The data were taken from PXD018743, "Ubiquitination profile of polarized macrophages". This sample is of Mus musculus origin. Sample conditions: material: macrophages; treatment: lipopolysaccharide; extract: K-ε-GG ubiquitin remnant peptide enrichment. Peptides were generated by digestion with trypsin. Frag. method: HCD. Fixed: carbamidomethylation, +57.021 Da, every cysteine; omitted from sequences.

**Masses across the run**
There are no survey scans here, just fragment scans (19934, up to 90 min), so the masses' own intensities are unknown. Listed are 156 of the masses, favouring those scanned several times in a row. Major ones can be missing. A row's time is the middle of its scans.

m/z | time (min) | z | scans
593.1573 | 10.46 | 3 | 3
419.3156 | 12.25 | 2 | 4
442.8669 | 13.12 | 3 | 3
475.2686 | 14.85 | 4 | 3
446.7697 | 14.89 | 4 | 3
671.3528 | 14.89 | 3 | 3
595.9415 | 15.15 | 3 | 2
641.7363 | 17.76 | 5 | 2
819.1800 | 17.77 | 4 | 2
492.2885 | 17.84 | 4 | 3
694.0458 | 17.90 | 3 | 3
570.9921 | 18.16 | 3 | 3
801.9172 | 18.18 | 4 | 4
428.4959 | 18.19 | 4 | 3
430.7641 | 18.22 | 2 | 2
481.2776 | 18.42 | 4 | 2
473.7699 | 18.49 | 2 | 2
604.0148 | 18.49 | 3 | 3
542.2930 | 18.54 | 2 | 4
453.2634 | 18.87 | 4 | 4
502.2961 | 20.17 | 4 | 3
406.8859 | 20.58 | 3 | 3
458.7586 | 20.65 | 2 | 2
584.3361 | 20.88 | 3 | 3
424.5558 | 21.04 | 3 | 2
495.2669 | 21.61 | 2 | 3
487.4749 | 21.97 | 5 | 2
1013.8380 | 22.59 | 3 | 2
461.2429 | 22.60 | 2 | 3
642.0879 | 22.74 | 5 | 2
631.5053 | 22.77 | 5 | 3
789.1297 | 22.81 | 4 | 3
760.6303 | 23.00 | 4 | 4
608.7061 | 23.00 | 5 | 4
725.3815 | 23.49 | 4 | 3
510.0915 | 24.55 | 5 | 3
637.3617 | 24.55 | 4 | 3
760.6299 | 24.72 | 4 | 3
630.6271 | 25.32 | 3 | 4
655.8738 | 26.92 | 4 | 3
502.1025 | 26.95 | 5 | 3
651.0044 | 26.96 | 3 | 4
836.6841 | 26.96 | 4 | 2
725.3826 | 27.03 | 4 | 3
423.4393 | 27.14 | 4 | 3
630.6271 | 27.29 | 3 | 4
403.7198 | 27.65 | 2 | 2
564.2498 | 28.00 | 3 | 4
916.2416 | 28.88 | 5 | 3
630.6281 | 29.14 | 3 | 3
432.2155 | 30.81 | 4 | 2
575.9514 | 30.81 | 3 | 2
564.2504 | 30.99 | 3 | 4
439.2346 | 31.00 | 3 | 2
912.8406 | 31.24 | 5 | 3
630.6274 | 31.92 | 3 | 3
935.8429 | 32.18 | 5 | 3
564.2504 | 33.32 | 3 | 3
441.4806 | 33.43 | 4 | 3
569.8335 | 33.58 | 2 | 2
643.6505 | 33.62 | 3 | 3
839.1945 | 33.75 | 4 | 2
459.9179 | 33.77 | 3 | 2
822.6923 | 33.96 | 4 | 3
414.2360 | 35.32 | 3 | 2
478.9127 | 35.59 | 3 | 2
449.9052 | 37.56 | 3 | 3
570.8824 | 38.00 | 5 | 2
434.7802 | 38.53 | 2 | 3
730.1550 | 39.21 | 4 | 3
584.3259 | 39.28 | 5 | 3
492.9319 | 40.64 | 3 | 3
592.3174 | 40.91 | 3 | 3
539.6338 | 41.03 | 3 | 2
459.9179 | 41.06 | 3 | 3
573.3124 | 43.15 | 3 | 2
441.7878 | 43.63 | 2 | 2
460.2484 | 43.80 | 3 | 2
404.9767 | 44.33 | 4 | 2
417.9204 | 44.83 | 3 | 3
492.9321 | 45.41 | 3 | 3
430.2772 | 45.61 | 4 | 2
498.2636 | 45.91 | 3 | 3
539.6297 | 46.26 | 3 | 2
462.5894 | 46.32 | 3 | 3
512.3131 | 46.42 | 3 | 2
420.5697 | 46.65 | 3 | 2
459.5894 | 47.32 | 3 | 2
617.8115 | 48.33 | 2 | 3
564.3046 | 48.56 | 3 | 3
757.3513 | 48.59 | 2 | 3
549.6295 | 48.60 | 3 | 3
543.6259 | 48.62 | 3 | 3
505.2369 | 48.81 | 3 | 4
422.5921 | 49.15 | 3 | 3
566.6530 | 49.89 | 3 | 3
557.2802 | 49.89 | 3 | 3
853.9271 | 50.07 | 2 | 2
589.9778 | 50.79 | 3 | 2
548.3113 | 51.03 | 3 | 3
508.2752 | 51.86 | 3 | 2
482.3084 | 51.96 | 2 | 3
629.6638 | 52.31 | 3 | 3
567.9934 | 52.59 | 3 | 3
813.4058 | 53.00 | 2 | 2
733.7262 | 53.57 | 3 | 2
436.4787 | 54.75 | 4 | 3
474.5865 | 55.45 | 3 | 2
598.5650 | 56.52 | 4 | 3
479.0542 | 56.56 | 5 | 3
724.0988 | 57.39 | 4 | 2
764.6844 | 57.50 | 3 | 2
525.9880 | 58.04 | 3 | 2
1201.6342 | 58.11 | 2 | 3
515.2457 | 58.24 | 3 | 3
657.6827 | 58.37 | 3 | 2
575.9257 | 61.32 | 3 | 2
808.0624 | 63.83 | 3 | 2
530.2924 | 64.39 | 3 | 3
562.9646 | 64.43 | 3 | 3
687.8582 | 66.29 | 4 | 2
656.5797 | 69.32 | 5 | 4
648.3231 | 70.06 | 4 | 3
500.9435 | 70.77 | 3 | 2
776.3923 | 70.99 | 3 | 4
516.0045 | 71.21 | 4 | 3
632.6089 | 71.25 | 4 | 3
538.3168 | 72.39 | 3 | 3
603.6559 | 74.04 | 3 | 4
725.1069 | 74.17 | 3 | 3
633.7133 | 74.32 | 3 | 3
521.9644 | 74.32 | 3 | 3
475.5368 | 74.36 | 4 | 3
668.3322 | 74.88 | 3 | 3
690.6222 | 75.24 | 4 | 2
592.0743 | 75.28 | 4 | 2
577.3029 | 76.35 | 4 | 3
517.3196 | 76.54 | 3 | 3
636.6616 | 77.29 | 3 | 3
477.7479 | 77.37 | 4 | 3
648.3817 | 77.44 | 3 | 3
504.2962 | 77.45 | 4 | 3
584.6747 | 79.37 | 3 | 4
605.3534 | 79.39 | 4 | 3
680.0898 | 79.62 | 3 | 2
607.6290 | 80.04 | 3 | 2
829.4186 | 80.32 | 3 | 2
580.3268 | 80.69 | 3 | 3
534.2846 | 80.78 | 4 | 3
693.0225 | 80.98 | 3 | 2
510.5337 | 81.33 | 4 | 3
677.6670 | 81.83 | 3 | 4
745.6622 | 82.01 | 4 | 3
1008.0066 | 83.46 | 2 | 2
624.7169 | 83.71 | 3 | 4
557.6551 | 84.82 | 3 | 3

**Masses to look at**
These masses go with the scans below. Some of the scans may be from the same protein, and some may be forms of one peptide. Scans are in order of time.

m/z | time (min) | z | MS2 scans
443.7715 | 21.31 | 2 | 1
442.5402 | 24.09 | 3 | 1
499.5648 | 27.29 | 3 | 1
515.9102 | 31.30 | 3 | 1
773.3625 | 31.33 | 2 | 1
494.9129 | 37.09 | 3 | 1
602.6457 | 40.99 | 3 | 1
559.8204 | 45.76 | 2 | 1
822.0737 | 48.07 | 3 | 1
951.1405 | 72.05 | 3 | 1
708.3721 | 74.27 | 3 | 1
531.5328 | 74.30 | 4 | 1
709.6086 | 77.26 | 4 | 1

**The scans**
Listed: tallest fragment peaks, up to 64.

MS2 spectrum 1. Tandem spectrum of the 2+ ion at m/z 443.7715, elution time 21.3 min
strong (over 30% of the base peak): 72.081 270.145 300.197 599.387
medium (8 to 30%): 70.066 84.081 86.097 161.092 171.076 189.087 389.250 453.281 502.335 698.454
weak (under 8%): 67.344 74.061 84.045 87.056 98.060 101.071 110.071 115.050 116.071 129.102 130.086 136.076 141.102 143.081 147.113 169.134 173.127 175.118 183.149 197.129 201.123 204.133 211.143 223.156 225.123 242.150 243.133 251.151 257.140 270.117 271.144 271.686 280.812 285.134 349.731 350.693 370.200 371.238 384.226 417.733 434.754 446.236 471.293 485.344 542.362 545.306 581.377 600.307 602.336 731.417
What it could be: {"STVPLK[GG]K": "99%"}
Protein: Maspardin (Spg21, Q9CQC8)
Peak labels: immonium P = 70.07 | immonium V = 72.08 | immonium T = 74.06 | immonium K-NH3 = 84.08 | immonium L/I = 86.10 | y1-H2O = 129.10 | y1-NH3 = 130.09 | y1 = 147.11 | a2 = 161.09 | internal VP-CO = 169.13 | b2-H2O = 171.08 | internal TV-CO = 173.13 | internal PL-CO = 183.15 | b2 = 189.09 | internal VP = 197.13 | internal TV = 201.12 | internal PL = 211.14 | b3-H2O = 270.15 | y4(2+) = 300.20 | y5(2+) = 349.73 | y2-H2O = 371.24 | y2 = 389.25 | internal PLK[GG] = 453.28 | y3 = 502.34 | y4-H2O = 581.38 | y4 = 599.39 | y5 = 698.45

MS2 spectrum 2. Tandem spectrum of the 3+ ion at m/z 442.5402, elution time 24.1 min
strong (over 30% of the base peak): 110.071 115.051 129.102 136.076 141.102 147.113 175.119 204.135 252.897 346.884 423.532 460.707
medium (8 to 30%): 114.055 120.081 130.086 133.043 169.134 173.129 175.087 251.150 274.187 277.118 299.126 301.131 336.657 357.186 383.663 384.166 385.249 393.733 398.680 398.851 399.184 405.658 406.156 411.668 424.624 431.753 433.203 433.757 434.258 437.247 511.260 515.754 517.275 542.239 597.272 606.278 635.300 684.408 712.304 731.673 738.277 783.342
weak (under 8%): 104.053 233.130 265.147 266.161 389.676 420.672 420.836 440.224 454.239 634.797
What it could be: {"K[GG]YHADCYVR": "99%"}
Protein: 1-acyl-sn-glycerol-3-phosphate acyltransferase delta (Agpat4, Q8K4X7)
Peak labels: immonium H = 110.07 | immonium C(cam) = 133.04 | immonium Y = 136.08 | y1 = 175.12 | y2 = 274.19 | y6-NH3(2+) = 383.66 | y3 = 437.25 | y7(2+) = 460.71 | y8(2+) = 542.24 | y4 = 597.27 | y5 = 712.30 | y6 = 783.34

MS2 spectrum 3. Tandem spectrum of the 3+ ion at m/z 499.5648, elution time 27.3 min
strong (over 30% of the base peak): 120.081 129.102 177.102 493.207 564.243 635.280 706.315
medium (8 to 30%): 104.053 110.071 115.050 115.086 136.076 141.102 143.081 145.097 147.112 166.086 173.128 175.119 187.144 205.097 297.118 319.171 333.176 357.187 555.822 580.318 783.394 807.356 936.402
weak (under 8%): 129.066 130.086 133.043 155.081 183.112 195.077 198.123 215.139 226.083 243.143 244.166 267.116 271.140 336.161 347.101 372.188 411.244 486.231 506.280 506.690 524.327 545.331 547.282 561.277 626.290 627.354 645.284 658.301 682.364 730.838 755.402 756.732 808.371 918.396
What it could be: {"GFNK[GG]ETAAACGEK": "99%"}
Protein: Translin (Tsn, Q62348)
Peak labels: internal AA-CO = 115.09 | immonium F = 120.08 | y1-H2O = 129.10 | y1-NH3 = 130.09 | immonium C(cam) = 133.04 | internal AA = 143.08 | y1 = 147.11 | a2 = 177.10 | b2 = 205.10 | y3 = 333.18 | internal CGE = 347.10 | internal NK[GG] = 357.19 | internal K[GG]E = 372.19 | internal NK[GG]E = 486.23 | y4 = 493.21 | b4 = 561.28 | y5 = 564.24 | y6 = 635.28 | y7 = 706.32 | y9-H2O = 918.40 | y9 = 936.40

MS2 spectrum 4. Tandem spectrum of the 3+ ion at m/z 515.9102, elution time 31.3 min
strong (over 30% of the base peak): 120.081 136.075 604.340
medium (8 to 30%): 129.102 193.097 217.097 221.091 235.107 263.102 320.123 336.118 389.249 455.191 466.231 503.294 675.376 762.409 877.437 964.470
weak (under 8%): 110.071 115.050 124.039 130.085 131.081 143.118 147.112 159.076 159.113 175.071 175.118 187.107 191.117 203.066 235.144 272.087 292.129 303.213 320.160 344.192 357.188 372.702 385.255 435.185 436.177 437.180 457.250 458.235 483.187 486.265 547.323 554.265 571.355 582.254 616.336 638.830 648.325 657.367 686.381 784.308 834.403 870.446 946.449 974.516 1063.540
What it could be: {"FDGYVSDSATNK[GG]K": "99%"}
Protein: Long-chain fatty acid transport protein 1 (Slc27a1, Q60714)
Peak labels: immonium F = 120.08 | y1-H2O = 129.10 | y1-NH3 = 130.09 | internal SA-CO = 131.08 | immonium Y = 136.08 | y1 = 147.11 | internal SA = 159.08 | internal VS-CO = 159.11 | internal SD-CO = 175.07 | internal VS = 187.11 | internal GY-CO = 193.10 | internal SD = 203.07 | internal GY = 221.09 | a2 = 235.11 | b2 = 263.10 | a3 = 292.13 | b3 = 320.12 | internal GYV = 320.16 | internal DGY = 336.12 | internal NK[GG] = 357.19 | y6-H2O(2+) = 372.70 | y2 = 389.25 | internal DGYV = 435.19 | a4 = 455.19 | internal TNK[GG] = 458.24 | b4 = 483.19 | y3-NH3 = 486.27 | y3 = 503.29 | b5 = 582.25 | y4 = 604.34 | y5-H2O = 657.37 | y5 = 675.38 | y6 = 762.41 | b7 = 784.31 | y7 = 877.44 | y8-H2O = 946.45 | y8 = 964.47 | y9 = 1063.54

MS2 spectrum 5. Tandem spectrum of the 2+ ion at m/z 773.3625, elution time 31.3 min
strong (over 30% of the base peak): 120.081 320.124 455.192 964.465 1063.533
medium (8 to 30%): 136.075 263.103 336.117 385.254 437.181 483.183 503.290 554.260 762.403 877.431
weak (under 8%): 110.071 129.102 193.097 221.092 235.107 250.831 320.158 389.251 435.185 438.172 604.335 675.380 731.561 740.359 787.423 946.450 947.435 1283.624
Same neutral mass as scan 4, at another charge and at about the same time. Recurring here: that scan's y2, y3, y4, y5, y6, y7, y8 and y9.
What it could be: {"FDGYVSDSATNK[GG]K": "99%"}
Protein: Long-chain fatty acid transport protein 1 (Slc27a1, Q60714)
Peak labels: immonium F = 120.08 | y1-H2O = 129.10 | immonium Y = 136.08 | internal GY-CO = 193.10 | internal GY = 221.09 | a2 = 235.11 | b2 = 263.10 | b3 = 320.12 | internal GYV = 320.16 | internal DGY = 336.12 | y2 = 389.25 | internal DGYV = 435.19 | a4 = 455.19 | b4 = 483.18 | y3 = 503.29 | y4 = 604.34 | y5 = 675.38 | y6 = 762.40 | y7 = 877.43 | y8-H2O = 946.45 | y8-NH3 = 947.44 | y8 = 964.47 | y9 = 1063.53 | y11 = 1283.62

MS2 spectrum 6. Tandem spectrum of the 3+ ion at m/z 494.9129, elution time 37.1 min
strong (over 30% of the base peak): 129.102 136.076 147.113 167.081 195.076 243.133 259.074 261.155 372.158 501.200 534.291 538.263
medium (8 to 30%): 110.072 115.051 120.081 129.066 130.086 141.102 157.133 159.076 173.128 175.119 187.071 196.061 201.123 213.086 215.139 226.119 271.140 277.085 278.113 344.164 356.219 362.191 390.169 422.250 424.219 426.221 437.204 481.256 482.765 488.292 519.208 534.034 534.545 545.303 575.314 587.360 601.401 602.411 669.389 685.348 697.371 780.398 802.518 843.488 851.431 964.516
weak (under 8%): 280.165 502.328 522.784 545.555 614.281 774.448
What it could be: {"EM[Oxidation]LELAK[GG]NYNK": "99%"}
Protein: 26S proteasome non-ATPase regulatory subunit 14 (Psmd14, O35593)
Peak labels: y1-H2O = 129.10 | y1-NH3 = 130.09 | immonium Y = 136.08 | y1 = 147.11 | b2-CH4SO = 213.09 | b2-H2O = 259.07 | y2 = 261.16 | b2 = 277.09 | internal LEL = 356.22 | b3-H2O = 372.16 | b3 = 390.17 | y3 = 424.22 | y6(2+) = 426.22 | y7(2+) = 482.77 | b4-H2O = 501.20 | b4 = 519.21 | y4 = 538.26 | b5-H2O = 614.28 | y5 = 780.40 | y6 = 851.43 | y7 = 964.52

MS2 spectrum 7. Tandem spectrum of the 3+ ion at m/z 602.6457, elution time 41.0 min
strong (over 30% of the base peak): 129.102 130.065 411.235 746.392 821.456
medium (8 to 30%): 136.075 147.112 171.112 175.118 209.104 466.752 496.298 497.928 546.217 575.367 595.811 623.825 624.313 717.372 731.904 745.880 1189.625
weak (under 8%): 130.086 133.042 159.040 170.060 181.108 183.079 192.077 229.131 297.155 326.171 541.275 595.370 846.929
What it could be: unknown

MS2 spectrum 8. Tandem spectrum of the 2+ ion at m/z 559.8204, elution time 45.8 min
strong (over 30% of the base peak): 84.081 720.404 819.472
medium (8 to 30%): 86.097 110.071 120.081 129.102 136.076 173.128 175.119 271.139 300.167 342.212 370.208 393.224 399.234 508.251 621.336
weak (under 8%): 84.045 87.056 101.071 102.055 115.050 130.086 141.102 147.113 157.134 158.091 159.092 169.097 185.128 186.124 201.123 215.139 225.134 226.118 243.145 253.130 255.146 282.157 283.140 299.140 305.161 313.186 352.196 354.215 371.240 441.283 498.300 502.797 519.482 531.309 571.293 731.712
What it could be: {"GK[GG]VVIDAFR": "99%"}
Protein: 26S proteasome non-ATPase regulatory subunit 14 (Psmd14, O35593)
Peak labels: immonium L/I = 86.10 | immonium F = 120.08 | y1-NH3 = 158.09 | y1 = 175.12 | b2-H2O = 282.16 | b2-NH3 = 283.14 | b2 = 300.17 | y2-NH3 = 305.16 | internal K[GG]V = 342.21 | y6-NH3(2+) = 352.20 | a3 = 371.24 | y3 = 393.22 | b3 = 399.23 | internal K[GG]VV = 441.28 | b4 = 498.30 | y4 = 508.25 | y8(2+) = 531.31 | y5 = 621.34 | y6 = 720.40 | y7 = 819.47

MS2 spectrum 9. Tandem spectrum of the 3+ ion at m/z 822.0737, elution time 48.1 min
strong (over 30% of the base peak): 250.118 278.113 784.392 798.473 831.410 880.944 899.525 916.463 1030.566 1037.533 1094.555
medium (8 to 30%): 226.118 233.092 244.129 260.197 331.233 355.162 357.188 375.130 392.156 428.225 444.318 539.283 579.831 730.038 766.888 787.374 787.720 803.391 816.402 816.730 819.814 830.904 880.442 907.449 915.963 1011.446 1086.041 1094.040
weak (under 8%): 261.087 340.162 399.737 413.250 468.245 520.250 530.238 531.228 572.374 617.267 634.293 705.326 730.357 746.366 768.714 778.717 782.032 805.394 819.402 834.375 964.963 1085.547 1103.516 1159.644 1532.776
What it could be: {"NYNK[GG]AVEEEDKMTPEQLAIK": "99%"}
Protein: 26S proteasome non-ATPase regulatory subunit 14 (Psmd14, O35593)
Peak labels: internal DK = 244.13 | a2 = 250.12 | y2 = 260.20 | b2-NH3 = 261.09 | b2 = 278.11 | y3 = 331.23 | internal PEQ = 355.16 | internal NK[GG] = 357.19 | b3-NH3 = 375.13 | b3 = 392.16 | y7(2+) = 399.74 | internal K[GG]AV = 413.25 | internal NK[GG]A = 428.23 | y4 = 444.32 | internal PEQL = 468.25 | internal YNK[GG] = 520.25 | internal PEQLA = 539.28 | y5 = 572.37 | y10(2+) = 579.83 | b4-NH3 = 617.27 | b4 = 634.29 | b5 = 705.33 | b6-NH3 = 787.37 | y7 = 798.47 | prec-NH3(3+) = 816.40 | prec-NH3(3+) 13C = 816.73 | y14(2+) = 830.90 | y15(2+) = 880.44 | y8 = 899.53 | y16-NH3(2+) = 907.45 | y16(2+) = 915.96 | y9 = 1030.57 | y18-NH3(2+) = 1085.55 | y18(2+) = 1094.04

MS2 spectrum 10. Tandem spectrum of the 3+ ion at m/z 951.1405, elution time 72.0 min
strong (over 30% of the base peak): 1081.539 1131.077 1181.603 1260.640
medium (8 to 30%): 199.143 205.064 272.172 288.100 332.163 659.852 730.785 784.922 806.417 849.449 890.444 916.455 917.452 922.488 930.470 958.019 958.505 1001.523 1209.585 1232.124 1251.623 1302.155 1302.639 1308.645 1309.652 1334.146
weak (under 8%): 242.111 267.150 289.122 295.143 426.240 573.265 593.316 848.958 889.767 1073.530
What it could be: {"ALM[Oxidation]GTTVCSAFQHLGWIRPGLGYGSR": "99%"}
Protein: Glutathione S-transferase 3, mitochondrial (Mgst3, Q9CPU4)
Peak labels: internal M[Oxidation]G = 205.06 | b3 = 332.16 | b6-H2O = 573.27 | y12(2+) = 659.85 | y14(2+) = 784.92 | y8 = 806.42 | y15(2+) = 848.96 | y24(3+) = 889.77 | y16(2+) = 922.49 | y17(2+) = 958.02 | y18(2+) = 1001.52 | y19(2+) = 1081.54 | y20(2+) = 1131.08 | y21(2+) = 1181.60 | y22(2+) = 1232.12 | y23-H2O(2+) = 1251.62 | y23(2+) = 1260.64 | y24-CH4SO(2+) = 1302.16 | y24(2+) = 1334.15

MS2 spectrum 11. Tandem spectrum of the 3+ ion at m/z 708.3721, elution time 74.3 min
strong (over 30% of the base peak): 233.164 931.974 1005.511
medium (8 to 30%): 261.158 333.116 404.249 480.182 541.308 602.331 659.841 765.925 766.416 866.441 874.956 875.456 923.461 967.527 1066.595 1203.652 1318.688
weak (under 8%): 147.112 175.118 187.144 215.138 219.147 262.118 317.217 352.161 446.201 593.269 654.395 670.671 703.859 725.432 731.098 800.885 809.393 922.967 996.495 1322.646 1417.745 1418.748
What it could be: {"LFNW[Dioxidation]IVDHVNQALHSAVK": "90%"}
Protein: Unconventional myosin-Va (Myo5a, Q99104)
Peak labels: y1 = 147.11 | a2 = 233.16 | b2 = 261.16 | internal FN = 262.12 | y3 = 317.22 | internal NW[Dioxidation] = 333.12 | internal VDH = 352.16 | y4 = 404.25 | internal NW[Dioxidation]I = 446.20 | internal FNW[Dioxidation] = 480.18 | y5 = 541.31 | b4 = 593.27 | y11(2+) = 602.33 | y6 = 654.40 | y12(2+) = 659.84 | y17(3+) = 670.67 | y7 = 725.43 | y14(2+) = 765.93 | y15-NH3(2+) = 866.44 | y15(2+) = 874.96 | y15(2+) 13C = 875.46 | y16-H2O(2+) = 922.97 | y16-NH3(2+) = 923.46 | y16(2+) = 931.97 | y9 = 967.53 | y17-H2O(2+) = 996.50 | y17(2+) = 1005.51 | y10 = 1066.60 | y11 = 1203.65 | y12 = 1318.69 | y13 = 1417.75 | y13 13C = 1418.75

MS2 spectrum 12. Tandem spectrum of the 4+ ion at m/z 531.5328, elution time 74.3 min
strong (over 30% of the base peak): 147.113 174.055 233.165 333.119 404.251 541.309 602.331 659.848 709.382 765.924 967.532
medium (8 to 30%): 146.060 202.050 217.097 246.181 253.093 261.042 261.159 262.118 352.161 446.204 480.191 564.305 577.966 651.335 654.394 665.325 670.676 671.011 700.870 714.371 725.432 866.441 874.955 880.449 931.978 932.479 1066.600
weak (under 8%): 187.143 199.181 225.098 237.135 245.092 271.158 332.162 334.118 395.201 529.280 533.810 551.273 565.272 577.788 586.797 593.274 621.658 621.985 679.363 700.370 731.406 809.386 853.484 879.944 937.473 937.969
Same neutral mass as scan 11, in a different charge state and at about the same time. The peaks in common include scan 11's y9, y10, y11(2+), y12(2+), y14(2+), y15(2+), y16(2+) and y17(3+).
What it could be: {"LFNW[Dioxidation]IVDHVNQALHSAVK": "90%"}
Protein: Unconventional myosin-Va (Myo5a, Q99104)
Peak labels: y1 = 147.11 | internal HS = 225.10 | a2 = 233.17 | internal HV = 237.14 | y2 = 246.18 | internal DH = 253.09 | b2 = 261.16 | internal FN = 262.12 | y5(2+) = 271.16 | internal W[Dioxidation]I = 332.16 | internal NW[Dioxidation] = 333.12 | internal VDH = 352.16 | internal HSAV = 395.20 | y4 = 404.25 | internal NW[Dioxidation]I = 446.20 | internal FNW[Dioxidation] = 480.19 | y10(2+) = 533.81 | y5 = 541.31 | b4 = 593.27 | y11(2+) = 602.33 | y16(3+) = 621.66 | y12-NH3(2+) = 651.34 | y6 = 654.39 | y12(2+) = 659.85 | y17(3+) = 670.68 | y17(3+) 13C = 671.01 | y13-H2O(2+) = 700.37 | y13-NH3(2+) = 700.87 | y13(2+) = 709.38 | y7 = 725.43 | y14(2+) = 765.92 | y8 = 853.48 | y15-NH3(2+) = 866.44 | y15(2+) = 874.96 | y16(2+) = 931.98 | y16(2+) 13C = 932.48 | y9 = 967.53 | y10 = 1066.60

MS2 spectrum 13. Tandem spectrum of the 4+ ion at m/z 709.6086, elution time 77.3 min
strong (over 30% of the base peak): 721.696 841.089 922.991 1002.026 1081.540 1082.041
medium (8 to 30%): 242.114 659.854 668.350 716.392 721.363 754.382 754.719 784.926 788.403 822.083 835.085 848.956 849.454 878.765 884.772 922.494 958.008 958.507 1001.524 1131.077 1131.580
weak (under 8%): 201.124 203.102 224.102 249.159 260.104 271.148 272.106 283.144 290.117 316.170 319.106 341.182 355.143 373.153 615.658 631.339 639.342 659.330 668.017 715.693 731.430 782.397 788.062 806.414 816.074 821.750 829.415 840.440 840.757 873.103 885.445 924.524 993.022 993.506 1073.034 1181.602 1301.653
Relative to scan 10, the neutral mass is about 15.99 Da lighter. The peaks in common include that scan's y14(2+), y15(2+), y16(2+), y17(2+), y18(2+), y19(2+), y20(2+) and y21(2+). Moved by the same mass: scan 10's b3 to 316.17.
What it could be: {"ALMGTTVCSAFQHLGWIRPGLGYGSR": "99%"}
Protein: Glutathione S-transferase 3, mitochondrial (Mgst3, Q9CPU4)
Peak labels: internal MGT-H2O = 272.11 | internal MGT = 290.12 | b3 = 316.17 | internal CSA = 319.11 | y11(2+) = 631.34 | y12(2+) = 659.85 | y18(3+) = 668.02 | y18(3+) 13C = 668.35 | y13(2+) = 716.39 | y19(3+) = 721.36 | y19(3+) 13C = 721.70 | y20(3+) = 754.38 | y14(2+) = 784.93 | y21(3+) = 788.06 | y8-H2O = 788.40 | y8 = 806.41 | y22(3+) = 821.75 | y15-NH3(2+) = 840.44 | y23(3+) = 840.76 | y15(2+) = 848.96 | y15(2+) 13C = 849.45 | y16(2+) = 922.49 | y16(2+) 13C = 922.99 | y17(2+) = 958.01 | y17(2+) 13C = 958.51 | y18-NH3(2+) = 993.02 | y18(2+) = 1001.52 | y18(2+) 13C = 1002.03 | y19-NH3(2+) = 1073.03 | y19(2+) = 1081.54 | y19(2+) 13C = 1082.04 | y20(2+) = 1131.08 | y20(2+) 13C = 1131.58 | y21(2+) = 1181.60

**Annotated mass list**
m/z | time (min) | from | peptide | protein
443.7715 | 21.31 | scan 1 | STVPLK[GG]K | Spg21
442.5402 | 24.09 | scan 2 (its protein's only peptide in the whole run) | K[GG]YHADCYVR | Agpat4 (rests on one peptide)
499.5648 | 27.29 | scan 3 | GFNK[GG]ETAAACGEK | Tsn
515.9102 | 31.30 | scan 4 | FDGYVSDSATNK[GG]K | Slc27a1
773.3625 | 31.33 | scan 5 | FDGYVSDSATNK[GG]K | Slc27a1
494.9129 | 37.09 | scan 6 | EM[Oxidation]LELAK[GG]NYNK | Psmd14
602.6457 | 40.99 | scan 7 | no label | -
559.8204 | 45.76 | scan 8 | GK[GG]VVIDAFR | Psmd14
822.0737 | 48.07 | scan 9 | NYNK[GG]AVEEEDKMTPEQLAIK | Psmd14
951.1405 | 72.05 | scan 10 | ALM[Oxidation]GTTVCSAFQHLGWIRPGLGYGSR | Mgst3
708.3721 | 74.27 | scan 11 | LFNW[Dioxidation]IVDHVNQALHSAVK | Myo5a
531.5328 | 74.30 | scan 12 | LFNW[Dioxidation]IVDHVNQALHSAVK | Myo5a
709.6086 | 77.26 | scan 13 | ALMGTTVCSAFQHLGWIRPGLGYGSR | Mgst3

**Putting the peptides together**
- Scans 6, 8 and 9: 3 peptides of 26S proteasome non-ATPase regulatory subunit 14 (Psmd14, O35593). These scans cover residues 153-161 and 247-273 of its 310 residues.